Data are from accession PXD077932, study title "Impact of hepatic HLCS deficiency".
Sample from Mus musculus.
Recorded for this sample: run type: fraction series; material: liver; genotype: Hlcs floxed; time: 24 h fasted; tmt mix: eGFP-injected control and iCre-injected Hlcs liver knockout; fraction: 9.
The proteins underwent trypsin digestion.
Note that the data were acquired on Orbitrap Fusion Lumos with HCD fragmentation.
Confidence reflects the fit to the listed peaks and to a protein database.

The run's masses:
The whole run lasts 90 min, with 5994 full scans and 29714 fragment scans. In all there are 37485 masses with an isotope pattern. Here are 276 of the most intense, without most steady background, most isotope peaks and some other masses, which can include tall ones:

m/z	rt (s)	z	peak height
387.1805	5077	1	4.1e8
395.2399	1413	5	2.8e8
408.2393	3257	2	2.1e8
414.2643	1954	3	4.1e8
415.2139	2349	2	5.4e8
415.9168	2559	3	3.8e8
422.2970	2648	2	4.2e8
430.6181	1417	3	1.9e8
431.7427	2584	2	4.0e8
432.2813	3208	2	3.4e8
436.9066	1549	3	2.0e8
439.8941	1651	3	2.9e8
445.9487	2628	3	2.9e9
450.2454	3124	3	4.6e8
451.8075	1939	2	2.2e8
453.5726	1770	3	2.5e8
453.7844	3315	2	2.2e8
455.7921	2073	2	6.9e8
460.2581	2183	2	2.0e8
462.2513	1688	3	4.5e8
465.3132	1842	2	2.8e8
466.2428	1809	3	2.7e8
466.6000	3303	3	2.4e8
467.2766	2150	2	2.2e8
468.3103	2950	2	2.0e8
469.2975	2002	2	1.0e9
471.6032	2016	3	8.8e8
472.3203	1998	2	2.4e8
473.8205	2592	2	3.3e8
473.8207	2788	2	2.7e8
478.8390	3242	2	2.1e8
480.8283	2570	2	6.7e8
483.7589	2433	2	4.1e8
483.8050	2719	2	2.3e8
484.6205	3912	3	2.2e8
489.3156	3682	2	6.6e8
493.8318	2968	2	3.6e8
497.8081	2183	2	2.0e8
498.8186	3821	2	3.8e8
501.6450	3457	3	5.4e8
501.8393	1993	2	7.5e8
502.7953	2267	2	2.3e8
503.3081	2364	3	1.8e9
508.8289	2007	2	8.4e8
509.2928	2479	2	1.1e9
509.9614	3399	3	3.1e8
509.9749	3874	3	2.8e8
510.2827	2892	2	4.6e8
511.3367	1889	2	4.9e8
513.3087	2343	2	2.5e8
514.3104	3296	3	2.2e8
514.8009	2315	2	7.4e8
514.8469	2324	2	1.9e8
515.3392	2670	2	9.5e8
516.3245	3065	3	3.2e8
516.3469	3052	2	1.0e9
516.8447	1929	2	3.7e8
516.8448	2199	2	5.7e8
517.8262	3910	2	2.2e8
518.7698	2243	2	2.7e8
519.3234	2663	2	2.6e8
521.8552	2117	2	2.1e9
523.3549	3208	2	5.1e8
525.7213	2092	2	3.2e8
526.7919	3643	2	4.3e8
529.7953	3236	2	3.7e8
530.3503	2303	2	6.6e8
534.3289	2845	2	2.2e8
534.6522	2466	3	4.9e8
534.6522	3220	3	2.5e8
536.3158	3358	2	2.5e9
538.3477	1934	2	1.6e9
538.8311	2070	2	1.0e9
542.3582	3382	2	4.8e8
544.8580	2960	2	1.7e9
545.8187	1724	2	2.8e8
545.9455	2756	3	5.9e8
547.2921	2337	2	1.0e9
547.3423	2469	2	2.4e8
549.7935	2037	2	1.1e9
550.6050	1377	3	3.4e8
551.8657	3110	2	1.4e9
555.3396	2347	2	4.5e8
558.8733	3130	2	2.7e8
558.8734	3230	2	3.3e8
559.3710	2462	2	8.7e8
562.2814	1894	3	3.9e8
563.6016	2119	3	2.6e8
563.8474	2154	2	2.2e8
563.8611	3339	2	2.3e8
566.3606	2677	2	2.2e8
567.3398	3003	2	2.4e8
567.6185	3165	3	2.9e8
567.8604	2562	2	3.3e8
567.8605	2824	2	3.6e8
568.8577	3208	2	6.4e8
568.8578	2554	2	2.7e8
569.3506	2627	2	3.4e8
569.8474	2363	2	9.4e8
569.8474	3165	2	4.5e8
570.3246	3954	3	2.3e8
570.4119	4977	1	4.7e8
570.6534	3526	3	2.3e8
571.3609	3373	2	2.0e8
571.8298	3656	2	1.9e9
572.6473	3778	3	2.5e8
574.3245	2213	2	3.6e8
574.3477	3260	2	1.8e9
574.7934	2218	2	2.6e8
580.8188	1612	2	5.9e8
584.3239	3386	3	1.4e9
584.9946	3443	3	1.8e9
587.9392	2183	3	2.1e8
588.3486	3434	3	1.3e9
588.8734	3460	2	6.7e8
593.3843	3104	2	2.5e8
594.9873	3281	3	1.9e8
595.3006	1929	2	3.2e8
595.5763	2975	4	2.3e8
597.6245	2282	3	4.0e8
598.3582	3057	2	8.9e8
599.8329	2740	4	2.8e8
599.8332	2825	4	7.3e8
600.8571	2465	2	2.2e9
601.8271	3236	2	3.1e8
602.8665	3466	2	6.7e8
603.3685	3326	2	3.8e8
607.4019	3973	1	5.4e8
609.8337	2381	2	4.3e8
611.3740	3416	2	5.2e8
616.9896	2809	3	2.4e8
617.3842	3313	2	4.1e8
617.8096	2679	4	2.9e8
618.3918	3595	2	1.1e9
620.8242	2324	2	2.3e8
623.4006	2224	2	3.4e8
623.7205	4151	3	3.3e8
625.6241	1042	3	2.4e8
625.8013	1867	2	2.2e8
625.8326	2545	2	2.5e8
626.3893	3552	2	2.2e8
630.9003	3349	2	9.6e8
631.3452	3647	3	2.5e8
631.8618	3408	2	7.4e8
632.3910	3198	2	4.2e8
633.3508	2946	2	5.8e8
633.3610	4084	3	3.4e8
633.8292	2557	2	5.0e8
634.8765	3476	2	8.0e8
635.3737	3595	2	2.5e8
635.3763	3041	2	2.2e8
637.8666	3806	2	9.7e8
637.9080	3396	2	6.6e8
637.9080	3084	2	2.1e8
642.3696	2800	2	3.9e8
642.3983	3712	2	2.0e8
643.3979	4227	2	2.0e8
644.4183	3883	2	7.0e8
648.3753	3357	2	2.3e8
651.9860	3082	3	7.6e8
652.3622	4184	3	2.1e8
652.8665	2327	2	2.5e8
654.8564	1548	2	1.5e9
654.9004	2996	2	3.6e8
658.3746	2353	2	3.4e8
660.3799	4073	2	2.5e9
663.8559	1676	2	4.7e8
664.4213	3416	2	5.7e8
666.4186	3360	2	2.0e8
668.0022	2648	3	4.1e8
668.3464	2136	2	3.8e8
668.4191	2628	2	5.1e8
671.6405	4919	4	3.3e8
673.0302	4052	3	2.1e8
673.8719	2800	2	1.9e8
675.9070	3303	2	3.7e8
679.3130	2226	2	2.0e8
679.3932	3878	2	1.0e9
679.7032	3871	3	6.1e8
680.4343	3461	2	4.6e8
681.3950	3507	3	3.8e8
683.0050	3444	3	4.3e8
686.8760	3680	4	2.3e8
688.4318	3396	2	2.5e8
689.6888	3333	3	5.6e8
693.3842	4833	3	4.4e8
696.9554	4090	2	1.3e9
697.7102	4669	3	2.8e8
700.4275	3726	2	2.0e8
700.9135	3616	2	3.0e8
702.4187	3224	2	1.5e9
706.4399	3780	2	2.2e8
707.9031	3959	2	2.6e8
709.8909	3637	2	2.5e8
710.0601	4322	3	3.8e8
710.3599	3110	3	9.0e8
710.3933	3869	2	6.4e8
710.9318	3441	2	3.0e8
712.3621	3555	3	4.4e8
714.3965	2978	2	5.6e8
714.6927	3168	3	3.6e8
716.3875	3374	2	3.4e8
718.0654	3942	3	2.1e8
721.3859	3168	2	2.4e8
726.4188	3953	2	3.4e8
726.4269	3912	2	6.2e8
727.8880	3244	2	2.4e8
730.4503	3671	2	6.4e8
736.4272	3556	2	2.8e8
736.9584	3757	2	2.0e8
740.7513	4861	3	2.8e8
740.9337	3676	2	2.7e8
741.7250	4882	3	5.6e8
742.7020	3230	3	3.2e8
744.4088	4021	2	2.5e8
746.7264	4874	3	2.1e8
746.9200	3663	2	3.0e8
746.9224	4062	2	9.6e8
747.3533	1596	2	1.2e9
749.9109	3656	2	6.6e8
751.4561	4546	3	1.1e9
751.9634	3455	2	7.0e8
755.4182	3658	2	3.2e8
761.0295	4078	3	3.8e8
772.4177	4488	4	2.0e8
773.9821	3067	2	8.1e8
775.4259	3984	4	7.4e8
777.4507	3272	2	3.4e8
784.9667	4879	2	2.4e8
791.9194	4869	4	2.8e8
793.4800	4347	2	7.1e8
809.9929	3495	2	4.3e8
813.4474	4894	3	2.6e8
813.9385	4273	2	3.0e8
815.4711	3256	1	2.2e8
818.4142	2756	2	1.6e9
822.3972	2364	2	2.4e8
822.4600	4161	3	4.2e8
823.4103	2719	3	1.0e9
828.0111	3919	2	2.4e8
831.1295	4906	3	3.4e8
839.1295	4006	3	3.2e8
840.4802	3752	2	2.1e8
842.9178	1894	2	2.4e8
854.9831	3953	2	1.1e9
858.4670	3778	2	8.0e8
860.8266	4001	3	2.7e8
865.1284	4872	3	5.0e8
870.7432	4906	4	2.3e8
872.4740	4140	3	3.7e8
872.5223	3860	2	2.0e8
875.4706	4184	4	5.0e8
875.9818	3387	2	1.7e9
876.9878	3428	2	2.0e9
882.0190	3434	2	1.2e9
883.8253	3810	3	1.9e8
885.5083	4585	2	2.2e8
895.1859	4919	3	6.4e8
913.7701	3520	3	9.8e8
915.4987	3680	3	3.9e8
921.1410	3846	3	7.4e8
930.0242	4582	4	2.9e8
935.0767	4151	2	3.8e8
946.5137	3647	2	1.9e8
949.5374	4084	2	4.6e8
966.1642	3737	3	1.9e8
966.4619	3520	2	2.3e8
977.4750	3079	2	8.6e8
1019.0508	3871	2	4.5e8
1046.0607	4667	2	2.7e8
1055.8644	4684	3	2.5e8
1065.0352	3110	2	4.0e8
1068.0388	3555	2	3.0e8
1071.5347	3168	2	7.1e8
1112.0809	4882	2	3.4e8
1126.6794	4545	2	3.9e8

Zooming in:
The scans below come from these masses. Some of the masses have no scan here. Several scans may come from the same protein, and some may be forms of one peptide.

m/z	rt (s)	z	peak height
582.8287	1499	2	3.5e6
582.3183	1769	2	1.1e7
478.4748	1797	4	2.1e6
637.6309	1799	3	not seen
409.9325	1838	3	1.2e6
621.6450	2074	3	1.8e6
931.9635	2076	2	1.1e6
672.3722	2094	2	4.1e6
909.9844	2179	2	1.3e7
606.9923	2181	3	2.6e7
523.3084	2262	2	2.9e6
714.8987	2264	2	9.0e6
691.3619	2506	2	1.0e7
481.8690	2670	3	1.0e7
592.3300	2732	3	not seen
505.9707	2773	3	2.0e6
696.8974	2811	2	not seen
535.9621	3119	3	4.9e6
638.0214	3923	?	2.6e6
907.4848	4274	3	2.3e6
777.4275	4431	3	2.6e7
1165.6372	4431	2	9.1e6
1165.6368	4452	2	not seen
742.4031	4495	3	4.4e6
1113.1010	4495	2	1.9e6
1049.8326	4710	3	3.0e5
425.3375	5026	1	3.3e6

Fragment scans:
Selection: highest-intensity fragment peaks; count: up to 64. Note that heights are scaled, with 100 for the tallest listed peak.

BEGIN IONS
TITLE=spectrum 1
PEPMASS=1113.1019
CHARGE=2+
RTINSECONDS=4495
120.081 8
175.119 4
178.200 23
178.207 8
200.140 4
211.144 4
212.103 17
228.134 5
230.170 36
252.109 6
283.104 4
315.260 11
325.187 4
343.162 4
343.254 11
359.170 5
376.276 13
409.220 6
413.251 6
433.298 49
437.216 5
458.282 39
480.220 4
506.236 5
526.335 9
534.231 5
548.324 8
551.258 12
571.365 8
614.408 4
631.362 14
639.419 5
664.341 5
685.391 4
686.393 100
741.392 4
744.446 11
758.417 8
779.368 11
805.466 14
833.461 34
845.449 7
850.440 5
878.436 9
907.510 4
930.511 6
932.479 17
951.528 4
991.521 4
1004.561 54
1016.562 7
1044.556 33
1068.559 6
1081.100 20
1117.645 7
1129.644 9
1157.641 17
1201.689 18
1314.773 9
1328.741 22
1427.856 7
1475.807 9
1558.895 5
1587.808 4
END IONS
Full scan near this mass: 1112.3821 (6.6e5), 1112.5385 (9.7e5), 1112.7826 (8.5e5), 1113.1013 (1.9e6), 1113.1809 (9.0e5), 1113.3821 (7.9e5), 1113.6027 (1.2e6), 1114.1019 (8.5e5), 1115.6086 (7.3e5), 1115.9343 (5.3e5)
Fragment assignments: b4 = 686.39, y7-64 = 1004.56, y2 = 433.30, b2 = 458.28, intact tag = 230.17, b5 = 833.46, b7 = 1044.56, y10-64 = 1328.74, precursor-64^2 = 1081.10, b8 = 1157.64, internal-PN = 212.10, a5 = 805.47, y4-64 = 631.36, y1 = 376.28, b1 = 343.25, a1 = 315.26, y5-64 = 744.45, y11-64 = 1475.81, a8 = 1129.64, y3 = 548.32, Imm-F = 120.08, b3 = 571.37, a7 = 1016.56, y8-64 = 1117.65, y7 = 1068.56, b6 = 930.51, internal-NL = 228.13, internal-FPN = 359.17, internal-PNL = 325.19, internal-LP = 211.14, internal-NL-28 = 200.14, y6-64 = 907.51
Rank 1: [TMT6plex]-LDLDFPNLPYLM[Oxidation]DGK[TMT6plex], probability 99%

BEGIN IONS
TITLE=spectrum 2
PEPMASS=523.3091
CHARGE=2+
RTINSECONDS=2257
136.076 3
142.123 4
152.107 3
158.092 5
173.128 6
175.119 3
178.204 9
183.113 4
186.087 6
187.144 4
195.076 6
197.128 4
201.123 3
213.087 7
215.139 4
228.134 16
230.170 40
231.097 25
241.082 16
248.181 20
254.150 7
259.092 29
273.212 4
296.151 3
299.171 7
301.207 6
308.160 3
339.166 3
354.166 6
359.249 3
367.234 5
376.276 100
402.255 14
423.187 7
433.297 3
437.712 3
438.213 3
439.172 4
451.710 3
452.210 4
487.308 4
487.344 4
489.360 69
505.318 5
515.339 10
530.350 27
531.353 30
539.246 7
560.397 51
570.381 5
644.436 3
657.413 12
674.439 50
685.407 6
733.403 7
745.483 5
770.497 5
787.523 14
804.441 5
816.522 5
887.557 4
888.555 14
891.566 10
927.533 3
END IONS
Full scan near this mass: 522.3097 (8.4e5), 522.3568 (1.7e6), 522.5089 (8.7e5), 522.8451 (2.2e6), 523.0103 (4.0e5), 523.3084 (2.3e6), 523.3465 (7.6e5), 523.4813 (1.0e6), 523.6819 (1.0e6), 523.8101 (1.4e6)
Fragment assignments: y1 = 376.28, y2 = 489.36, y3 = 560.40, y4 = 674.44, intact tag = 230.17, b2 = 259.09, a2 = 231.10, b2-18 = 241.08, internal-LN = 228.13, y5 = 787.52, y4-17 = 657.41, internal-LNA = 299.17, b5-18 = 539.25, b3-18 = 354.17, internal-NA = 186.09, y5-17 = 770.50, internal-NA-28 = 158.09, y1-17 = 359.25
Rank 1: EELNALK[TMT6plex], probability 99%

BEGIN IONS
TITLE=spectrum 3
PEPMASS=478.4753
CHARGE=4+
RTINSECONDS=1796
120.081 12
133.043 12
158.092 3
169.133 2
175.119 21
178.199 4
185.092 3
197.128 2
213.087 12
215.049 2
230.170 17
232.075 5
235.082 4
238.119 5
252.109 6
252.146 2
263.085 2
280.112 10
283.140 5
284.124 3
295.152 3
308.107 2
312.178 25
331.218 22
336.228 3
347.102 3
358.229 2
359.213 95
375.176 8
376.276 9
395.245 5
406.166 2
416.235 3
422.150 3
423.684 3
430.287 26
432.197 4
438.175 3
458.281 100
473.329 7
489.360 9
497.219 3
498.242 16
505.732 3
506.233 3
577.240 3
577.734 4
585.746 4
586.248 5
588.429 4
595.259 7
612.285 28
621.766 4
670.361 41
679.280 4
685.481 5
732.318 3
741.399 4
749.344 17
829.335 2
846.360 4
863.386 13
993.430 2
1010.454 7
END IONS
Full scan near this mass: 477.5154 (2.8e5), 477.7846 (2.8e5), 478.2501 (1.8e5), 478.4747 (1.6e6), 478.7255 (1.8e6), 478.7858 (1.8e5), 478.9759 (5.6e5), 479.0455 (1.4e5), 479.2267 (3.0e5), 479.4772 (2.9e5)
Fragment assignments: b2 = 458.28, b1 = 359.21, b4 = 670.36, y5 = 612.29, a2 = 430.29, y2 = 312.18, a1 = 331.22, y1 = 175.12, intact tag = 230.17, y6 = 749.34, y4 = 498.24, y7 = 863.39, Imm-C(cam) = 133.04, Imm-F = 120.08, internal-PD = 213.09, internal-C[Carbamidomethyl]F-28 = 280.11, y6^2 = 375.18, y8 = 1010.45, y5-17 = 595.26, internal-NH = 252.11, internal-AC[Carbamidomethyl] = 232.08, y7-17 = 846.36, b5 = 741.40, y7^2 = 432.20, y9^2 = 585.75, internal-PDA = 284.12, y8-17^2 = 497.22, y8^2+i = 506.23, y8^2 = 505.73, internal-HNGE = 438.18, y6-17 = 732.32, internal-PD-28 = 185.09, internal-DAC[Carbamidomethyl] = 347.10, internal-C[Carbamidomethyl]FN = 422.15, y2-17 = 295.15, y1-17 = 158.09, y7-17^2 = 423.68, y8-17 = 993.43, internal-C[Carbamidomethyl]F = 308.11, internal-VP = 197.13, internal-VP-28 = 169.13
Rank 1: [TMT6plex]-EVPDAC[Carbamidomethyl]FNHNGEHR, probability 99%

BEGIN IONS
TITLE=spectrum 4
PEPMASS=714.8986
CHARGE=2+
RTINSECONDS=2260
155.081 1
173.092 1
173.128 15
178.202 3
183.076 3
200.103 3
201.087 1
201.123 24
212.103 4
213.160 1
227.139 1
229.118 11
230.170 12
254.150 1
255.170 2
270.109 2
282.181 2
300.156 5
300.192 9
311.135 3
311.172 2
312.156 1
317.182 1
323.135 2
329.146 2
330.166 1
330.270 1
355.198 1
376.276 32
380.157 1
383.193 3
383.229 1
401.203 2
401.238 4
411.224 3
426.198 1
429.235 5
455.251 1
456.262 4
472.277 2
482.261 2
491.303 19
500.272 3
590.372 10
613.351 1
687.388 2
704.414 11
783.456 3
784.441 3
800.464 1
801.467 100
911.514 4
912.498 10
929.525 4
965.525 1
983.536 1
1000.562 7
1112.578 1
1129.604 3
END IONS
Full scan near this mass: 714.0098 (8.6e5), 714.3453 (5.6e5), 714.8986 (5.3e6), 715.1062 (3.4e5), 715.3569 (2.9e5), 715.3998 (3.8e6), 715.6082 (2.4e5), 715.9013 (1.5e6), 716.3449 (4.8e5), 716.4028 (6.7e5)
Fragment assignments: y1 = 376.28, y2 = 491.30, intact tag = 230.17, b3 = 300.19, b4 = 401.24, y8 = 1129.60, b3-18 = 282.18, b5 = 472.28, internal-SLE-18 = 312.16, b2 = 213.16, y8-17 = 1112.58, b4-18 = 383.23, internal-SLE = 330.17
Rank 1: VISTAHSLEDK[TMT6plex], probability 99%

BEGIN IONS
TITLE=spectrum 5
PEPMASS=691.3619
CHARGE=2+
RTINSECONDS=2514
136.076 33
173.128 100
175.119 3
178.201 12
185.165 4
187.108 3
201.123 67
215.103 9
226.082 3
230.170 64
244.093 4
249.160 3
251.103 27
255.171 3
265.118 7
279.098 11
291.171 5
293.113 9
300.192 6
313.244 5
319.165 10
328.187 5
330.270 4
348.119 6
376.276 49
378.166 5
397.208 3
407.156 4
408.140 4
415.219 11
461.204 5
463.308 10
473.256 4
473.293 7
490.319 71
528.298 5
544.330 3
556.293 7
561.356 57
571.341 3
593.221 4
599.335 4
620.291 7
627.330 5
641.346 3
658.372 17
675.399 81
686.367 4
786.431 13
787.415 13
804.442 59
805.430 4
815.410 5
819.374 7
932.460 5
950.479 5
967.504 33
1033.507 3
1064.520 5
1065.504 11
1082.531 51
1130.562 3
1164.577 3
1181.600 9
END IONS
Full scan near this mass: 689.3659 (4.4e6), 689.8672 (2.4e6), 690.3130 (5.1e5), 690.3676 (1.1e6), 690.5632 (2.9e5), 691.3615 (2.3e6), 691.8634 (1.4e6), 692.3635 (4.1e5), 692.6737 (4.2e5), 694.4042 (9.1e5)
Fragment assignments: a2 = 173.13, y4 = 675.40, y2 = 490.32, b2 = 201.12, intact tag = 230.17, y5 = 804.44, y3 = 561.36, y7 = 1082.53, y1 = 376.28, y6 = 967.50, Imm-Y = 136.08, internal-DY-28 = 251.10, y4-17 = 658.37, y5-18 = 786.43, y5-17 = 787.42, internal-DY = 279.10, b4 = 415.22, y7-17 = 1065.50, internal-YE = 293.11, y8 = 1181.60, internal-VD = 215.10, y2-17 = 473.29, internal-YE-28 = 265.12, b3 = 300.19, y7-18 = 1064.52, internal-VDY = 378.17, y6-17 = 950.48, internal-LVD = 328.19, internal-DYE = 408.14, internal-YEN = 407.16, internal-EN = 244.09, y3-17 = 544.33, b4-18 = 397.21, internal-EN-18 = 226.08, y8-17 = 1164.58, internal-VD-28 = 187.11
Rank 1: SLVDYENANK[TMT6plex], probability 99%

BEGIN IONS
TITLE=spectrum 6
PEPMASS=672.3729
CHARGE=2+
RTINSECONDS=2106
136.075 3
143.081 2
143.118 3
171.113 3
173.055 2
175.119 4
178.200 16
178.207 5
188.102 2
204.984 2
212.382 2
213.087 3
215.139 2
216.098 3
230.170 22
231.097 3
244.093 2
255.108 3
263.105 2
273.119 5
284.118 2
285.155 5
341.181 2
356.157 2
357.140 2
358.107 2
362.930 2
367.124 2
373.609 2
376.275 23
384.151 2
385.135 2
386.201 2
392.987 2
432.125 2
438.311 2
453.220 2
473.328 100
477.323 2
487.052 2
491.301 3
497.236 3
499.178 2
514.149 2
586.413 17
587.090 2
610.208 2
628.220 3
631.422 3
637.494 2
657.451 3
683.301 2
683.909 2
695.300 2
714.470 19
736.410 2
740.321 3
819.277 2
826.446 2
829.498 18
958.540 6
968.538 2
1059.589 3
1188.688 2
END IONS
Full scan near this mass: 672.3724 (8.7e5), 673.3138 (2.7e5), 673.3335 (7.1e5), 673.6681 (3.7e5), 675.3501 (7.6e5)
Fragment assignments: y2 = 473.33, y1 = 376.28, intact tag = 230.17, y5 = 714.47, y6 = 829.50, y3 = 586.41, y7 = 958.54, internal-GNT = 273.12, b3 = 285.16, y8 = 1059.59, y4 = 657.45, b5-18 = 497.24, internal-NT = 216.10, a2 = 143.12, b8-18 = 740.32, internal-TE-18 = 213.09, internal-TE = 231.10, internal-GNT-18 = 255.11, b2 = 171.11, internal-DGA = 244.09, b4 = 386.20, internal-DG = 173.06, internal-NT-28 = 188.10
Rank 1: IGNTEDGALPK[TMT6plex], probability 99%

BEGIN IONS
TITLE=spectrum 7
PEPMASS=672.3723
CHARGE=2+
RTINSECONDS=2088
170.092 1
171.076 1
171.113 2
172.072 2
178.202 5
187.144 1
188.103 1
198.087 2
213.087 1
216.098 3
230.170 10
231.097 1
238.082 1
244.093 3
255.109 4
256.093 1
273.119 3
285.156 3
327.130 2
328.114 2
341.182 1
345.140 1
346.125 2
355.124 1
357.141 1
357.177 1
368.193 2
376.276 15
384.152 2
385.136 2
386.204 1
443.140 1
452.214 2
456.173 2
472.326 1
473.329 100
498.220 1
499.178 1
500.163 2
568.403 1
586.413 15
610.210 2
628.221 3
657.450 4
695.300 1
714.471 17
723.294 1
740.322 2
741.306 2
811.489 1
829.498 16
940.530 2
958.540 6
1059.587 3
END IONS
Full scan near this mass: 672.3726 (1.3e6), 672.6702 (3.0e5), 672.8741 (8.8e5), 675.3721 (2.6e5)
Same precursor as scan 6 and at about the same time. Recurring here: scan 6's y1, y2, y3, y4, y5, y6, y7 and y8.
Fragment assignments: y2 = 473.33, y5 = 714.47, y6 = 829.50, y1 = 376.28, y3 = 586.41, intact tag = 230.17, y7 = 958.54, y4 = 657.45, internal-GNT-18 = 255.11, b3 = 285.16, internal-NT = 216.10, internal-GNT = 273.12, internal-DGA = 244.09, y8 = 1059.59, y7-18 = 940.53, b2 = 171.11, internal-TED-18 = 328.11, b8-17 = 741.31, internal-NT-18 = 198.09, internal-NTE-18 = 327.13, internal-GN = 172.07, internal-TED = 346.13, b4-18 = 368.19, b8-18 = 740.32, y3-18 = 568.40, internal-NT-28 = 188.10, internal-TE-18 = 213.09, internal-TE = 231.10, b4 = 386.20, internal-DGAL = 357.18, b5-17 = 498.22, internal-NTE = 345.14, y6-18 = 811.49
Rank 1: IGNTEDGALPK[TMT6plex], probability 99%

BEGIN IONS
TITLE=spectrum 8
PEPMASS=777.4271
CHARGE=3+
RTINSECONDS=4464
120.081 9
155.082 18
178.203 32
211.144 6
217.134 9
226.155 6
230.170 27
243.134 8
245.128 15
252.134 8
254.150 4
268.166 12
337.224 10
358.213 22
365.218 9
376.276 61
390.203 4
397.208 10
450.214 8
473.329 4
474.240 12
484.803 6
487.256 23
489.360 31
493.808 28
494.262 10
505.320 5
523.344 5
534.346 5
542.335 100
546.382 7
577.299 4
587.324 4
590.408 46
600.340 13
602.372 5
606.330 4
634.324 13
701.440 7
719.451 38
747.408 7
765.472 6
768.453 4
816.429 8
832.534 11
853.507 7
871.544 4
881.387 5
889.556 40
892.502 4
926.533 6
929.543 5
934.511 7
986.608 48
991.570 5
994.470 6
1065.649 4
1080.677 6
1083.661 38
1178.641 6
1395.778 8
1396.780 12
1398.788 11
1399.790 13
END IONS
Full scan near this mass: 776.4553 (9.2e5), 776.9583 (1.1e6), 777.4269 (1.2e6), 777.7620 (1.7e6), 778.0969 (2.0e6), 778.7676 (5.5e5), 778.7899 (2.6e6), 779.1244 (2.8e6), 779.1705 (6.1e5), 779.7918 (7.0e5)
Fragment assignments: y8^2 = 542.34, y1 = 376.28, y7 = 986.61, y3 = 590.41, y6 = 889.56, y8 = 1083.66, y4 = 719.45, y2 = 489.36, y7^2 = 493.81, intact tag = 230.17, internal-PFLE = 487.26, b3 = 358.21, internal-PG = 155.08, internal-PF = 245.13, b5 = 600.34, internal-PFLEF = 634.32, internal-PGL = 268.17, y5 = 832.53, internal-PGLE = 397.21, internal-PPGLE = 494.26, internal-PF-28 = 217.13, Imm-F = 120.08, internal-PPGL = 365.22, b7-18 = 816.43, internal-PPG = 252.13, internal-LE = 243.13, y4-18 = 701.44, b6 = 747.41, b8 = 994.47, y7-18^2 = 484.80, b2 = 211.14, internal-PGV = 254.15, y6-18 = 871.54, internal-FLE = 390.20, y8-18 = 1065.65
Rank 1: IPFLEFSC[Carbamidomethyl]PGVPPGLETLK[TMT6plex], probability 98%

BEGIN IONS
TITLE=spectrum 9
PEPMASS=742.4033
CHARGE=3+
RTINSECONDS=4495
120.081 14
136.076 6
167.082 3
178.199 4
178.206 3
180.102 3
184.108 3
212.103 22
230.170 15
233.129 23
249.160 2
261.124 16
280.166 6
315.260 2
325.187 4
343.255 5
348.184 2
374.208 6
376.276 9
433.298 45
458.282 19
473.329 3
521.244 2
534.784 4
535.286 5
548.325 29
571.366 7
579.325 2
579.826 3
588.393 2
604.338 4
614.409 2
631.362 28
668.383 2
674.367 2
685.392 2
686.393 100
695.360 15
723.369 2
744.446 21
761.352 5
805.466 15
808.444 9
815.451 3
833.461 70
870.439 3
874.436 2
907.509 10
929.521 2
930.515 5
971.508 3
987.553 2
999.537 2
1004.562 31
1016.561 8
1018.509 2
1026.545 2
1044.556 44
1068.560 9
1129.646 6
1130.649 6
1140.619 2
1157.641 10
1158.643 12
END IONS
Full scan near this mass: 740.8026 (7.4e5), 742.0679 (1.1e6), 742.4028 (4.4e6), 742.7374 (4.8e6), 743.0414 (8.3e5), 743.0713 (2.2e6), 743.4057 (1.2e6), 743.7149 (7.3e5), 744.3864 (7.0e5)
The same neutral mass as scan 1, at another charge and at about the same time. Shared peaks include scan 1's b5, b6, b7, b8, y1, y2, y3 and y7.
Fragment assignments: b4 = 686.39, b5 = 833.46, y2 = 433.30, b7 = 1044.56, y7-64 = 1004.56, y3 = 548.33, y4-64 = 631.36, internal-PY-28 = 233.13, internal-PN = 212.10, y5-64 = 744.45, b2 = 458.28, internal-PY = 261.12, y4 = 695.36, intact tag = 230.17, a5 = 805.47, Imm-F = 120.08, b8+i = 1158.64, b8 = 1157.64, y6-64 = 907.51, y7 = 1068.56, y1 = 376.28, y5 = 808.44, a7 = 1016.56, b3 = 571.37, Imm-Y = 136.08, a8+i = 1130.65, internal-LPY = 374.21, a8 = 1129.65, b6 = 930.52, b1 = 343.26, y7^2+i = 535.29, y7^2 = 534.78, internal-PNL = 325.19, y6 = 971.51, internal-PN-28 = 184.11, b5-18 = 815.45, a1 = 315.26, b7-18 = 1026.55, b8-17 = 1140.62, y4^2 = 348.18, internal-PYLM[Oxidation] = 521.24, b4-18 = 668.38
Rank 1: [TMT6plex]-LDLDFPNLPYLM[Oxidation]DGK[TMT6plex], probability 99%

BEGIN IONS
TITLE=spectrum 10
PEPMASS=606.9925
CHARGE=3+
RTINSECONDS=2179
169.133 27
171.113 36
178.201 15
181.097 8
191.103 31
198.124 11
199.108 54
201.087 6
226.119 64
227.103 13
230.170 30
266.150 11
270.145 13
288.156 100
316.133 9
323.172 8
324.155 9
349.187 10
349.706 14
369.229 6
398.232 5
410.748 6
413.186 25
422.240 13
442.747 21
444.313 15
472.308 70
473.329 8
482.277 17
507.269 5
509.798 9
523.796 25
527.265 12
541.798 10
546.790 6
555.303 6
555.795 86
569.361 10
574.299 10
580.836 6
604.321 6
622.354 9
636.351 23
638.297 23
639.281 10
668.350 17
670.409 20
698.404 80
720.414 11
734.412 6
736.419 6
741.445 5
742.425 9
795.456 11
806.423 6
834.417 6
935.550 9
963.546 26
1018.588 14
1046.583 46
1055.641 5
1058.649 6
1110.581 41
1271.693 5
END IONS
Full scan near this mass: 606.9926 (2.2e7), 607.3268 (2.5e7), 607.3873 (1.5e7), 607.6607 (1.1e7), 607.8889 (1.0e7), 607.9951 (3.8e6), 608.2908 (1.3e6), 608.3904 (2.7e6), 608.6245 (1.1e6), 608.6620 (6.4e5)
Fragment assignments: y3 = 288.16, b9^2 = 555.80, b5 = 698.40, b3 = 472.31, internal-PQ = 226.12, internal-PT = 199.11, b9-64 = 1046.58, b9 = 1110.58, internal-PT-28 = 171.11, y2 = 191.10, intact tag = 230.17, b8 = 963.55, internal-PPAM[Oxidation] = 413.19, internal-PPAM[Oxidation]PQ = 638.30, a5 = 670.41, b8^2 = 482.28, b11^2 = 668.35, a3 = 444.31, b5^2 = 349.71, y3-18 = 270.15, internal-PE = 227.10, internal-PQPV = 422.24, b6 = 795.46, internal-PPA = 266.15, internal-PQ-28 = 198.12, internal-PEPPAM[Oxidation] = 639.28, b4 = 569.36, internal-PEP = 324.16, internal-PAM[Oxidation] = 316.13, a8 = 935.55, internal-PQP = 323.17, internal-PT-18 = 181.10, b9-18^2 = 546.79, b14-17^2 = 806.42, b10^2 = 604.32, b11-64 = 1271.69, b6^2 = 398.23
Rank 1: GGK[TMT6plex]PEPPAM[Oxidation]PQPVPTA, probability 99%

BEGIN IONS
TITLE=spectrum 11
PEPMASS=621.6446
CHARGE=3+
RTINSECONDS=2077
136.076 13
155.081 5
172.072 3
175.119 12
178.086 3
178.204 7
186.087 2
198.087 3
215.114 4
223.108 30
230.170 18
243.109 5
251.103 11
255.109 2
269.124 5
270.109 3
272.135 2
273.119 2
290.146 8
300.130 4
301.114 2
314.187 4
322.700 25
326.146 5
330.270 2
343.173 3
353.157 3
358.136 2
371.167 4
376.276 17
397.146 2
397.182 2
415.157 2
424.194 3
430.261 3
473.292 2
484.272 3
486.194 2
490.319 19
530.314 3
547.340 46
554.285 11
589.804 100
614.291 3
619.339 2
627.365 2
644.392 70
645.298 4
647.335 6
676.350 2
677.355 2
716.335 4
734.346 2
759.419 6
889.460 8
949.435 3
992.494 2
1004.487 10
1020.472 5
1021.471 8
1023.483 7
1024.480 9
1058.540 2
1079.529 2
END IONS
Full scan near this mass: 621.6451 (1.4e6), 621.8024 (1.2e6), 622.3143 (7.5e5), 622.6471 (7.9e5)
Fragment assignments: y4 = 644.39, y3 = 547.34, a2 = 223.11, y4^2 = 322.70, y2 = 490.32, intact tag = 230.17, y1 = 376.28, Imm-Y = 136.08, b2 = 251.10, y5 = 759.42, internal-PGN = 269.12, internal-PG = 155.08, internal-GGGA = 243.11, y4-17^2 = 314.19, b9-18 = 716.34, b8-18 = 645.30, y3-17 = 530.31, internal-DPG = 270.11, internal-GN = 172.07, b9 = 734.35, internal-GGAD = 301.11, y10 = 1058.54, y2-17 = 473.29, y4-17 = 627.37, internal-GGA = 186.09
Rank 1: SYLGGGAGAAGGGGADPGNK[TMT6plex], probability 90%

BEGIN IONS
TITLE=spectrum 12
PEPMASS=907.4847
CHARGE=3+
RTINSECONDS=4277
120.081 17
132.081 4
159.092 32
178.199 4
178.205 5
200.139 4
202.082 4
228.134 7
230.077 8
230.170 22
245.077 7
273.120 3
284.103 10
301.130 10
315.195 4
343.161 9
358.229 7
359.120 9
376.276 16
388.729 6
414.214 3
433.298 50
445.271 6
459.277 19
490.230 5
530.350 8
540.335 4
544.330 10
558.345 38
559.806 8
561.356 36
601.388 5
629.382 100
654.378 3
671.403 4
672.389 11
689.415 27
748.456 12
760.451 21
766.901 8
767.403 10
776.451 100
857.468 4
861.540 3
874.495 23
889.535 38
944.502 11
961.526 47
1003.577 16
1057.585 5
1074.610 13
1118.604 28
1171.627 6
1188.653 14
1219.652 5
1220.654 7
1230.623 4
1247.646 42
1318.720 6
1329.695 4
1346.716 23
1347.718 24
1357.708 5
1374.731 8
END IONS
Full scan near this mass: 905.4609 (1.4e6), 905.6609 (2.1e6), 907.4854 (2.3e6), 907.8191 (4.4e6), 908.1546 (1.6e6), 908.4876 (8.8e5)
Fragment assignments: b5 = 629.38, b6 = 776.45, y2 = 433.30, y7 = 961.53, b10 = 1247.65, b4 = 558.35, b7 = 889.54, y3 = 561.36, Imm-W = 159.09, b9 = 1118.60, y4 = 689.42, b11+i = 1347.72, b11 = 1346.72, y6 = 874.50, intact tag = 230.17, y5 = 760.45, b3 = 459.28, Imm-F = 120.08, y1 = 376.28, b8 = 1003.58, y9 = 1188.65, y8 = 1074.61, a6 = 748.46, y7-17 = 944.50, y4-17 = 672.39, internal-WN = 301.13, y3-17 = 544.33, internal-LND = 343.16, internal-NDE = 359.12, y10 = 1374.73, a4 = 530.35, internal-ND = 230.08, a10+i = 1220.65, b2 = 358.23, internal-LN = 228.13, internal-DE = 245.08, y9-17 = 1171.63, a11 = 1318.72, internal-FLND = 490.23, y10-17 = 1357.71, a5 = 601.39, y8-17 = 1057.59, a10 = 1219.65, y6-17 = 857.47, b4-18 = 540.34, b11-17 = 1329.70, b10-17 = 1230.62, internal-SN = 202.08, y4-18 = 671.40, internal-LN-28 = 200.14, internal-WNL = 414.21, internal-SNA = 273.12, a7 = 861.54
Rank 1: [TMT6plex]-GATVAFLNDEVWNLSNAQQGK[TMT6plex], probability 99%

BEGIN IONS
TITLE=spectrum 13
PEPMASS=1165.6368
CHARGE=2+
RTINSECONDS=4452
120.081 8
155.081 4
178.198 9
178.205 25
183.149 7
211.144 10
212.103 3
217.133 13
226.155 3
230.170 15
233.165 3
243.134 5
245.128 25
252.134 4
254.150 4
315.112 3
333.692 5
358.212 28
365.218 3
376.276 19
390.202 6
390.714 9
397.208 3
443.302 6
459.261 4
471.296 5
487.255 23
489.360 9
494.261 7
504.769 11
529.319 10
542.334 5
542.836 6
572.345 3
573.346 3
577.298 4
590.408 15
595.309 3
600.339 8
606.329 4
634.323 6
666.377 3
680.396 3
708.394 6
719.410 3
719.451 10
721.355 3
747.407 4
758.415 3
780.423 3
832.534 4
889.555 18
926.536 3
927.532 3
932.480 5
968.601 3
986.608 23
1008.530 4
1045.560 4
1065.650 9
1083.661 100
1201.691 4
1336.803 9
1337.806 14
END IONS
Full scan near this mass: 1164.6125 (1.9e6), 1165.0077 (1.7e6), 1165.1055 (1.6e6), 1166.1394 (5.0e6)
Same neutral mass as scan 8, at another charge and at about the same time. Recurring here: that scan's y1, y2, y3, y4, y5, y6, y7 and y8.
Fragment assignments: y8 = 1083.66, b3 = 358.21, internal-PF = 245.13, y7 = 986.61, internal-PFLE = 487.26, y1 = 376.28, y6 = 889.56, y3 = 590.41, intact tag = 230.17, y11+i = 1337.81, internal-PF-28 = 217.13, b2 = 211.14, y4 = 719.45, y11 = 1336.80, y2 = 489.36, y8-18 = 1065.65, Imm-F = 120.08, b5 = 600.34, internal-PPGLE = 494.26, a2 = 183.15, internal-PFLEF = 634.32, a4 = 443.30, internal-FLE = 390.20, b4 = 471.30, internal-LE = 243.13, internal-PGV = 254.15, internal-PG = 155.08, y5 = 832.53, internal-PPG = 252.13, b6 = 747.41, internal-PPGL = 365.22, internal-PFLEFS = 721.36, a6 = 719.41, internal-C[Carbamidomethyl]PG = 315.11, internal-PPGLET = 595.31, internal-PGLE = 397.21, y7-18 = 968.60, a5 = 572.35
Rank 1: IPFLEFSC[Carbamidomethyl]PGVPPGLETLK[TMT6plex], probability 99%

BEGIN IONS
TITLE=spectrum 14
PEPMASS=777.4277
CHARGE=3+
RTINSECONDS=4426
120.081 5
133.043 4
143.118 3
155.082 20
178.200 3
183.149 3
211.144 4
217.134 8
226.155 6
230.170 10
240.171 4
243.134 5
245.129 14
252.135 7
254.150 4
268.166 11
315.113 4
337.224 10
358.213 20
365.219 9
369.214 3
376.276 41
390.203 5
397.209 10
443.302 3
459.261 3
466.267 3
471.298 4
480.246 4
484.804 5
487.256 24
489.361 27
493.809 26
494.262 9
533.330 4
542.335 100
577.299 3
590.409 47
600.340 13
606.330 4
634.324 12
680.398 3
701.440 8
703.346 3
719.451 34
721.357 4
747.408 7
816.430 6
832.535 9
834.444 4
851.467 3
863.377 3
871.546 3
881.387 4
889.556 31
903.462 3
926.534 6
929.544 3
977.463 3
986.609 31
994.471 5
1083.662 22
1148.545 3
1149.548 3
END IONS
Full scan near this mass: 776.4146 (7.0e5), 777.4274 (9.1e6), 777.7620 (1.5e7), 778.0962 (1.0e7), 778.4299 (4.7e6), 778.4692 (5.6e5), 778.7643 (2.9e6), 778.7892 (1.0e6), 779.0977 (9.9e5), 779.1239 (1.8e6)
The same precursor as scan 8. The peaks in common include scan 8's y3, y4, y5, y6, y7, y7^2, y8 and y8^2.
Fragment assignments: y8^2 = 542.34, y3 = 590.41, y1 = 376.28, y4 = 719.45, y6 = 889.56, y7 = 986.61, y2 = 489.36, y7^2 = 493.81, internal-PFLE = 487.26, y8 = 1083.66, b3 = 358.21, internal-PG = 155.08, internal-PF = 245.13, b5 = 600.34, internal-PFLEF = 634.32, internal-PGL = 268.17, intact tag = 230.17, internal-PGLE = 397.21, internal-PPGLE = 494.26, y5 = 832.54, internal-PPGL = 365.22, internal-PF-28 = 217.13, y4-18 = 701.44, internal-PPG = 252.14, b6 = 747.41, b7-18 = 816.43, b8 = 994.47, y7-18^2 = 484.80, Imm-F = 120.08, internal-FLE = 390.20, internal-LE = 243.13, b2 = 211.14, b4 = 471.30, internal-PGV = 254.15, y8-18^2 = 533.33, Imm-C(cam) = 133.04, internal-PFLEFS = 721.36, b7 = 834.44, internal-C[Carbamidomethyl]PG = 315.11, b10+i = 1149.55, a4 = 443.30, y6-18 = 871.55, a2 = 183.15, b10 = 1148.55
Rank 1: IPFLEFSC[Carbamidomethyl]PGVPPGLETLK[TMT6plex], probability 99%

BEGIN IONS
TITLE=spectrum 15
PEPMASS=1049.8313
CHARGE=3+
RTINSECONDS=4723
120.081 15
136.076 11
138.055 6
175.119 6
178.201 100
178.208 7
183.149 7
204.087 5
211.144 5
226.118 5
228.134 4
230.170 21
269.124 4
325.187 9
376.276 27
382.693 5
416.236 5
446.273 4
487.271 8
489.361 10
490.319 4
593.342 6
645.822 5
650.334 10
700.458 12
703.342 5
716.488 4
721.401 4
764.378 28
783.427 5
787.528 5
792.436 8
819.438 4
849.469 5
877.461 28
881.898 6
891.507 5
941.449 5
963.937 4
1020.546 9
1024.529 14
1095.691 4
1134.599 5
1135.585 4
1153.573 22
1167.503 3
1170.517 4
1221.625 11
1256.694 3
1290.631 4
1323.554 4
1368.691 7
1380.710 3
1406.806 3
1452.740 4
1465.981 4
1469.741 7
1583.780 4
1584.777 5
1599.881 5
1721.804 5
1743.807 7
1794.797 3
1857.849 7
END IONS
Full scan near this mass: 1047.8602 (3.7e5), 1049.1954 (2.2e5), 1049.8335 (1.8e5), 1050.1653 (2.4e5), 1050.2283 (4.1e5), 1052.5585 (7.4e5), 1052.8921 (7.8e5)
Fragment assignments: b6 = 877.46, b5 = 764.38, b8 = 1153.57, intact tag = 230.17, Imm-F = 120.08, b7 = 1024.53, y11 = 1221.63, Imm-Y = 136.08, b4 = 650.33, y9 = 1020.55, y7 = 792.44, b3 = 487.27, y13 = 1469.74, y12 = 1368.69, y15 = 1743.81, y16 = 1857.85, y5 = 593.34, y1 = 175.12, b9^2 = 645.82, y10 = 1134.60, a6 = 849.47, b2 = 416.24, y14+i = 1584.78, y8 = 891.51, b9 = 1290.63, y6 = 721.40, y14 = 1583.78, internal-NL = 228.13, y4 = 446.27, b14^2 = 963.94
Rank 1: [TMT6plex]-GEAYNLFEHNC[Carbamidomethyl]NTFSNEVAQFLTGR, probability 99%

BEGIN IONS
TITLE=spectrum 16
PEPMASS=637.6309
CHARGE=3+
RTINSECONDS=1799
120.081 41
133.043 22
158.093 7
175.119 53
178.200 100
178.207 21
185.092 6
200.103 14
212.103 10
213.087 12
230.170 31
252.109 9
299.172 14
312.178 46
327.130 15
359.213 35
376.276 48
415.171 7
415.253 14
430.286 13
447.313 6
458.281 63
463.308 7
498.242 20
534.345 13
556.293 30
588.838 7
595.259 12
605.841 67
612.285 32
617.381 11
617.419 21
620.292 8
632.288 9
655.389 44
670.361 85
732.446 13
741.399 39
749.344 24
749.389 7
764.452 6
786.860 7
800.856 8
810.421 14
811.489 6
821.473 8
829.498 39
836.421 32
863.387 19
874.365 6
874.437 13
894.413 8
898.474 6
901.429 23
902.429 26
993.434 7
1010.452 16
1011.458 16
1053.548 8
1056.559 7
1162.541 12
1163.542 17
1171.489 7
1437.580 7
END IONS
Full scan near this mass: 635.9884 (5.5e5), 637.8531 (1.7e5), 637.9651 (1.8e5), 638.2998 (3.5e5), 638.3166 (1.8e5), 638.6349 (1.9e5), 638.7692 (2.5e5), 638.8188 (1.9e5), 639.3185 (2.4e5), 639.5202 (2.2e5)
The same neutral mass as scan 3, in a different charge state and at about the same time. Recurring here: that scan's b5, y1, y2, y4, y5, y6, y7 and y8.
Fragment assignments: b4 = 670.36, b2 = 458.28, y1 = 175.12, y2 = 312.18, Imm-F = 120.08, b5 = 741.40, b1 = 359.21, y5 = 612.29, intact tag = 230.17, b6+i = 902.43, y6 = 749.34, b6 = 901.43, Imm-C(cam) = 133.04, y4 = 498.24, y7 = 863.39, b8+i = 1163.54, y8+i = 1011.46, y8 = 1010.45, a2 = 430.29, b8 = 1162.54, internal-PD = 213.09, y5-17 = 595.26, internal-NH = 252.11, y1-17 = 158.09, y8-17 = 993.43, internal-PD-28 = 185.09
Rank 1: [TMT6plex]-EVPDAC[Carbamidomethyl]FNHNGEHR, probability 99%

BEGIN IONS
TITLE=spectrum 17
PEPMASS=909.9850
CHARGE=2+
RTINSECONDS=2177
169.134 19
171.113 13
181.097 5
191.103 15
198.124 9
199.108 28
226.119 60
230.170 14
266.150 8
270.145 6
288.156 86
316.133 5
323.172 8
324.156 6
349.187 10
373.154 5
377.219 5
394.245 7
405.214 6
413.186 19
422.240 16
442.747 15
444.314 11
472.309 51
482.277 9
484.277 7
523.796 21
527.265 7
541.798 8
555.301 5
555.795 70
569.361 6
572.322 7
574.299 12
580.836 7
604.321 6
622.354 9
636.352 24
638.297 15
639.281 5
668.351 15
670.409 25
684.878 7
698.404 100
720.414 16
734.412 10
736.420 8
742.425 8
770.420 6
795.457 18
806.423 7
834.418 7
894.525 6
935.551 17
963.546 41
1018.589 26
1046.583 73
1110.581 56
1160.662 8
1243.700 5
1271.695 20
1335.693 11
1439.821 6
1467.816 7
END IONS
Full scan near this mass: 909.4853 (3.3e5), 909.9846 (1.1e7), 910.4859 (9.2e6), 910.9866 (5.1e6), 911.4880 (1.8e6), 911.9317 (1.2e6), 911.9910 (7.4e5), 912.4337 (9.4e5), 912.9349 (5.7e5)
The same neutral mass as scan 10, in a different charge state and at about the same time. The peaks in common include scan 10's b8, b8^2, b9, b9^2, b10^2, b11^2, y2 and y3.
Fragment assignments: b5 = 698.40, y3 = 288.16, b9-64 = 1046.58, b9^2 = 555.80, internal-PQ = 226.12, b9 = 1110.58, b3 = 472.31, b8 = 963.55, internal-PT = 199.11, a5 = 670.41, b11-64 = 1271.70, internal-PPAM[Oxidation] = 413.19, b6 = 795.46, a8 = 935.55, internal-PQPV = 422.24, y2 = 191.10, b11^2 = 668.35, internal-PPAM[Oxidation]PQ = 638.30, intact tag = 230.17, internal-PT-28 = 171.11, a3 = 444.31, b11 = 1335.69, internal-PQ-28 = 198.12, b8^2 = 482.28, internal-PQP = 323.17, internal-PPA = 266.15, b13-64 = 1467.82, y5 = 484.28, b14-17^2 = 806.42, y3-18 = 270.15, b10^2 = 604.32, b4 = 569.36, internal-PEP = 324.16, internal-PEPPAM[Oxidation] = 639.28, internal-PAM[Oxidation] = 316.13, internal-M[Oxidation]PQ = 373.15, internal-PT-18 = 181.10
Rank 1: GGK[TMT6plex]PEPPAM[Oxidation]PQPVPTA, probability 99%

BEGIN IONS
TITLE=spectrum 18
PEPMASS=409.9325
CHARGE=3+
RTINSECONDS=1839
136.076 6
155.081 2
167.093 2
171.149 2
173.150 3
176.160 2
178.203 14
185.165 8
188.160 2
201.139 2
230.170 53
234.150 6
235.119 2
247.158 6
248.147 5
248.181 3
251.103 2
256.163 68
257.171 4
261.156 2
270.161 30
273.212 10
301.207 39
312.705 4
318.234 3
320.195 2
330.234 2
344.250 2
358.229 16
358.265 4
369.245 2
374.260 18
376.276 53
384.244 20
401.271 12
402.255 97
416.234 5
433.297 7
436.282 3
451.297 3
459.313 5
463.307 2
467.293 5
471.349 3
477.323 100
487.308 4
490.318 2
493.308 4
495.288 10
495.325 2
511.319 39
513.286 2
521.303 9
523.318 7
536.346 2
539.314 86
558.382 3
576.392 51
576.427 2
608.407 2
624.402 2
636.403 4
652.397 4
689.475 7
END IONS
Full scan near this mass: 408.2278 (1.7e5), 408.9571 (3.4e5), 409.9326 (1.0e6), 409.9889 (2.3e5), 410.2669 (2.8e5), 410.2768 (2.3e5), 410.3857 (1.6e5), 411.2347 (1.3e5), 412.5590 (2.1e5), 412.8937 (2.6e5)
Fragment assignments: y2 = 477.32, b2 = 402.26, b3 = 539.31, y1 = 376.28, intact tag = 230.17, y3 = 576.39, b1 = 301.21, a3 = 511.32, b3^2 = 270.16, b2-18 = 384.24, a2 = 374.26, a1 = 273.21, b3-18 = 521.30, y4 = 689.48, y2-18 = 459.31, y1-18 = 358.27, b4 = 652.40, y3-18 = 558.38, a4 = 624.40, b3-18^2 = 261.16
Rank 1: [TMT6plex]-ATHLVTK[TMT6plex], probability 99%

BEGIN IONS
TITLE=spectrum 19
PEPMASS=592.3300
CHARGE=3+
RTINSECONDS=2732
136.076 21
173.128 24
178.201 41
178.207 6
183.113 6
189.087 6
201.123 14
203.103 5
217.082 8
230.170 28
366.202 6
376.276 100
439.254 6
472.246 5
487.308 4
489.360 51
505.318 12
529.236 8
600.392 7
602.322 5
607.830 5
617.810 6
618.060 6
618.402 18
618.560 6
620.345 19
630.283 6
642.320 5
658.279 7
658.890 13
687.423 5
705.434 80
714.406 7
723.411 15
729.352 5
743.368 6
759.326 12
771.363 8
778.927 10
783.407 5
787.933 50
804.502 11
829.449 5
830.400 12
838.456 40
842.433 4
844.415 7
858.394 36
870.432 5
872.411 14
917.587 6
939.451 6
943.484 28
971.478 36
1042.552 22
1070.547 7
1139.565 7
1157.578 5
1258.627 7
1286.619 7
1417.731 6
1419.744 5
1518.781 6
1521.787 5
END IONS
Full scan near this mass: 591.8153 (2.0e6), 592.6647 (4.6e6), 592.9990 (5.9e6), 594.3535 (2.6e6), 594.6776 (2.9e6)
Fragment assignments: y1 = 376.28, y4 = 705.43, y2 = 489.36, y11^2 = 787.93, y12^2 = 838.46, b8 = 971.48, b7 = 858.39, intact tag = 230.17, a8 = 943.48, a2 = 173.13, a9 = 1042.55, y3 = 618.40, y10^2 = 723.41, b2 = 201.12, y9^2 = 658.89, a7 = 830.40, y5 = 804.50, y11-18^2 = 778.93, internal-SE = 217.08, internal-EENR = 529.24, a11 = 1258.63, b9 = 1070.55, b11 = 1286.62, y3-18 = 600.39, y10-18^2 = 714.41, b10-18 = 1139.57, b2-18 = 183.11, y6 = 917.59, internal-SE-28 = 189.09, b6 = 729.35, y12-18^2 = 829.45, y4-18 = 687.42, b10 = 1157.58
Rank 1: VTEENRELVSELK[TMT6plex], probability 99%

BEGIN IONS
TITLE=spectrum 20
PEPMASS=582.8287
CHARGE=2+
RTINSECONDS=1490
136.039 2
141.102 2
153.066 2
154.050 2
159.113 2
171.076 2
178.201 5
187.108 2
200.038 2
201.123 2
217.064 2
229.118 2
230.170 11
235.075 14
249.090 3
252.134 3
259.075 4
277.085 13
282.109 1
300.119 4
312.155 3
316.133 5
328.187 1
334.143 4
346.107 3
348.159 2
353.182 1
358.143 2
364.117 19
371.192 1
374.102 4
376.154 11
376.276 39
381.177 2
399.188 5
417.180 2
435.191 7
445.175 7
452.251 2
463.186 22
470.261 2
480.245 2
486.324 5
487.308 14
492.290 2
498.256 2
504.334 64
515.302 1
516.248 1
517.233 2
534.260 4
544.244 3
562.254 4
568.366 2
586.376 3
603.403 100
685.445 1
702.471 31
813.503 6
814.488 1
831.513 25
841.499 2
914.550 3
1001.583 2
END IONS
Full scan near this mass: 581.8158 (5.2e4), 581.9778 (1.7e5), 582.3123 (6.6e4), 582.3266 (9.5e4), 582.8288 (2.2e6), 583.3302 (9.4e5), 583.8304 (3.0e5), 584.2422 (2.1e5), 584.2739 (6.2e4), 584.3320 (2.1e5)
Fragment assignments: y3 = 603.40, y2 = 504.33, y1 = 376.28, y4 = 702.47, y5 = 831.51, b4 = 463.19, internal-SM[Oxidation]E = 364.12, internal-SM[Oxidation] = 235.08, y2-17 = 487.31, internal-M[Oxidation]E = 277.09, intact tag = 230.17, internal-M[Oxidation]EV = 376.15, a4 = 435.19, b4-18 = 445.18, y5-18 = 813.50, y2-18 = 486.32, b4-64 = 399.19, b3-18 = 316.13, a5 = 534.26, b3 = 334.14, b5 = 562.25, internal-M[Oxidation]E-18 = 259.08, internal-M[Oxidation]E-28 = 249.09, internal-SM[Oxidation]E-18 = 346.11, y6-64 = 914.55, y3-17 = 586.38, b5-18 = 544.24, b5-64 = 498.26, internal-M[Oxidation]EV-18 = 358.14, internal-EV = 229.12, y7-64 = 1001.58, b2 = 187.11, internal-SM[Oxidation]-18 = 217.06, internal-EV-28 = 201.12, a2 = 159.11, y5-17 = 814.49, y4-17 = 685.45, internal-EVV = 328.19
Rank 1: VSM[Oxidation]EVVQK[TMT6plex], probability 99%

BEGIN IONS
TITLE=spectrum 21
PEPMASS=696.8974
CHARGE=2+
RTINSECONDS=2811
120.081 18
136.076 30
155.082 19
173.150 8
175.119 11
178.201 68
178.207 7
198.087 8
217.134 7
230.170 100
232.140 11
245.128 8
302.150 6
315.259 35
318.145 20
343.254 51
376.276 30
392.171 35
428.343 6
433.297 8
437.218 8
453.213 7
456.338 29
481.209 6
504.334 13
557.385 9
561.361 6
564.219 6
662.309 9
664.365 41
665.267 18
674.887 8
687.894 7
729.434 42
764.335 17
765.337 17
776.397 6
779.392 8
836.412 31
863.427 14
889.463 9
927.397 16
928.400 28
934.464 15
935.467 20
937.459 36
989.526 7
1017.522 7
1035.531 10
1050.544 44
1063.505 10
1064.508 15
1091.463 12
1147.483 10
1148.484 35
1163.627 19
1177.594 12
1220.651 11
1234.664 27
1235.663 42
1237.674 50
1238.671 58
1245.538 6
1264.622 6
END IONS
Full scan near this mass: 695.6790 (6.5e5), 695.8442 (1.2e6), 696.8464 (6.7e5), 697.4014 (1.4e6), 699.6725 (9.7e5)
Fragment assignments: intact tag = 230.17, b1 = 343.25, y7 = 1050.54, b5 = 729.43, y3 = 664.37, y6 = 937.46, a1 = 315.26, y5 = 836.41, y1 = 376.28, b2 = 456.34, y2 = 504.33, b6 = 889.46, b3 = 557.39, y4 = 779.39, precursor-18^2 = 687.89, a7 = 989.53, b7 = 1017.52, a2 = 428.34
Rank 1: [TMT6plex]-LLTGDC[Carbamidomethyl]QK[TMT6plex], probability 99%

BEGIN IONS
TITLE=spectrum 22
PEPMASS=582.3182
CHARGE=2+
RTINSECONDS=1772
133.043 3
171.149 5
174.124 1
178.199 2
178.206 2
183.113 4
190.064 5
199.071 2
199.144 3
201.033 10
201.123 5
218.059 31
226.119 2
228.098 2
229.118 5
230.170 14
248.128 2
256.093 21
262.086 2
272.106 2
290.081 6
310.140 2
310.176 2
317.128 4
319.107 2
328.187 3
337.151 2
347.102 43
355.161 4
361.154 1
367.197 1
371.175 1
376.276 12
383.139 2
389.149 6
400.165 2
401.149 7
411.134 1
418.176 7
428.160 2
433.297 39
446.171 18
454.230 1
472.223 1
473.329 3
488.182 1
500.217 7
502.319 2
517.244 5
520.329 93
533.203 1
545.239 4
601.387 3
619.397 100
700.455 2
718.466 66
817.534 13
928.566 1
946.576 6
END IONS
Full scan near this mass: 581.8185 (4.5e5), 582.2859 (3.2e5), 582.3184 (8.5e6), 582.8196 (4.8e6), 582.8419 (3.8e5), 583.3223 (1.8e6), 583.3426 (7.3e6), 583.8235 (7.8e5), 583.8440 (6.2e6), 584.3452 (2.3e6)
Fragment assignments: y4 = 619.40, y3 = 520.33, y5 = 718.47, b3 = 347.10, y2 = 433.30, b2 = 218.06, b4 = 446.17, intact tag = 230.17, y6 = 817.53, y1 = 376.28, a4 = 418.18, internal-C[Carbamidomethyl]EV = 389.15, internal-C[Carbamidomethyl]E = 290.08, y7 = 946.58, internal-EV = 229.12, internal-EV-28 = 201.12, a2 = 190.06, a5 = 517.24, internal-VV-28 = 171.15, b5 = 545.24, Imm-C(cam) = 133.04, internal-VV = 199.14, y4-18 = 601.39, internal-EVV = 328.19, y5-18 = 700.46, y3-18 = 502.32, internal-EVV-18 = 310.18, b4-18 = 428.16, a3 = 319.11, internal-C[Carbamidomethyl]E-28 = 262.09, y7-18 = 928.57
Rank 1: GC[Carbamidomethyl]EVVVSGK[TMT6plex], probability 99%

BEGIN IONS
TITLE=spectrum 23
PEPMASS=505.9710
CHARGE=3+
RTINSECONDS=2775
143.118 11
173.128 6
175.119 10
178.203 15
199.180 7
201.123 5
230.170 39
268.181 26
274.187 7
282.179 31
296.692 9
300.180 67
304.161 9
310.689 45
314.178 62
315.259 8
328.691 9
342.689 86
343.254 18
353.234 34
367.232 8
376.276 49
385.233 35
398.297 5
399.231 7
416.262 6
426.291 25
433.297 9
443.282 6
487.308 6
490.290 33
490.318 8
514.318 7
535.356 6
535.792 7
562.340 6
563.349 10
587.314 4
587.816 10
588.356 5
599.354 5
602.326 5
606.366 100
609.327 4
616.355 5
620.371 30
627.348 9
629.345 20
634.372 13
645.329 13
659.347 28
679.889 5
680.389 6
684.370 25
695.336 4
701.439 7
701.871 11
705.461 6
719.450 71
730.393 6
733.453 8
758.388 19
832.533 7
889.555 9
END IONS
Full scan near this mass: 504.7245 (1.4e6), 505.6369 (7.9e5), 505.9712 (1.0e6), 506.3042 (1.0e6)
Fragment assignments: y3 = 606.37, b4^2 = 342.69, y4 = 719.45, b3^2 = 314.18, y1 = 376.28, intact tag = 230.17, b2 = 490.29, b4-64 = 620.37, b4 = 684.37, b2-64 = 426.29, b1 = 343.25, b3-64 = 563.35, b3 = 627.35, y6 = 889.56, a1 = 315.26, b5-64 = 733.45, b5^2 = 399.23, y5 = 832.53, y4-18 = 701.44, y2-18 = 487.31, a3 = 599.35, y3-18 = 588.36
Rank 1: [TMT6plex]-LM[Oxidation]HGILTEK[TMT6plex], probability 99%

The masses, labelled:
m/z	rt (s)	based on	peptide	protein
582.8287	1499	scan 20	VSM[Oxidation]EVVQK[TMT6plex]	Cryzl1
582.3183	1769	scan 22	GC[Carbamidomethyl]EVVVSGK[TMT6plex]	Rps3
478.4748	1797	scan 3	[TMT6plex]-EVPDAC[Carbamidomethyl]FNHNGEHR	Thbs1
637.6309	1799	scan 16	[TMT6plex]-EVPDAC[Carbamidomethyl]FNHNGEHR	Thbs1
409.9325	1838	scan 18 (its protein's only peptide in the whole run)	[TMT6plex]-ATHLVTK[TMT6plex]	Sik3 (rests on one peptide)
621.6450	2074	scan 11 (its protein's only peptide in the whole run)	SYLGGGAGAAGGGGADPGNK[TMT6plex]	Yy1 (rests on one peptide)
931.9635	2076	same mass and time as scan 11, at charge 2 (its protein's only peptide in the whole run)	SYLGGGAGAAGGGGADPGNK[TMT6plex]	Yy1 (rests on one peptide)
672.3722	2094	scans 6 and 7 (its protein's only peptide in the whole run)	IGNTEDGALPK[TMT6plex]	Ube2o (rests on one peptide)
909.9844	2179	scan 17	GGK[TMT6plex]PEPPAM[Oxidation]PQPVPTA	Rps3
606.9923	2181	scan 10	GGK[TMT6plex]PEPPAM[Oxidation]PQPVPTA	Rps3
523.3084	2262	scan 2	EELNALK[TMT6plex]	Lrrfip1
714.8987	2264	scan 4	VISTAHSLEDK[TMT6plex]	Cryzl1
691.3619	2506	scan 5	SLVDYENANK[TMT6plex]	Snx6
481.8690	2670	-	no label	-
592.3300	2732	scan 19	VTEENRELVSELK[TMT6plex]	Thbs1
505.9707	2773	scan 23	[TMT6plex]-LM[Oxidation]HGILTEK[TMT6plex]	Hsd17b11
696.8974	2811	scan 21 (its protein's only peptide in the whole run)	[TMT6plex]-LLTGDC[Carbamidomethyl]QK[TMT6plex]	Grwd1 (rests on one peptide)
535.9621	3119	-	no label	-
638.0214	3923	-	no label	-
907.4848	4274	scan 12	[TMT6plex]-GATVAFLNDEVWNLSNAQQGK[TMT6plex]	Cryzl1
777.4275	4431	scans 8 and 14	IPFLEFSC[Carbamidomethyl]PGVPPGLETLK[TMT6plex]	Sult1a1
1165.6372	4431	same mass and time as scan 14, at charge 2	IPFLEFSC[Carbamidomethyl]PGVPPGLETLK[TMT6plex]	Sult1a1
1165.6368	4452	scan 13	IPFLEFSC[Carbamidomethyl]PGVPPGLETLK[TMT6plex]	Sult1a1
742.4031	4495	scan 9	[TMT6plex]-LDLDFPNLPYLM[Oxidation]DGK[TMT6plex]	Gstm5
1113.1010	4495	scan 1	[TMT6plex]-LDLDFPNLPYLM[Oxidation]DGK[TMT6plex]	Gstm5
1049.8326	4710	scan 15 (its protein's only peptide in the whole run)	[TMT6plex]-GEAYNLFEHNC[Carbamidomethyl]NTFSNEVAQFLTGR	Desi1 (rests on one peptide)
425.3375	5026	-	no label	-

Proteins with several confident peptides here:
- Scans 3, 16 and 19: 2 peptides of Thrombospondin-1 (Thbs1, P35441). These scans cover residues 301-313 and 594-607 of its 1170 residues.
- Scans 4, 12 and 20: 3 peptides of Quinone oxidoreductase-like protein 1 (Cryzl1, Q921W4). These scans cover residues 172-182, 278-298 and 330-337 of its 348 residues.
- Scans 10, 17 and 22: 2 peptides of Small ribosomal subunit protein uS3 (Rps3, P62908). These scans cover residues 133-141 and 228-243 of its 243 residues.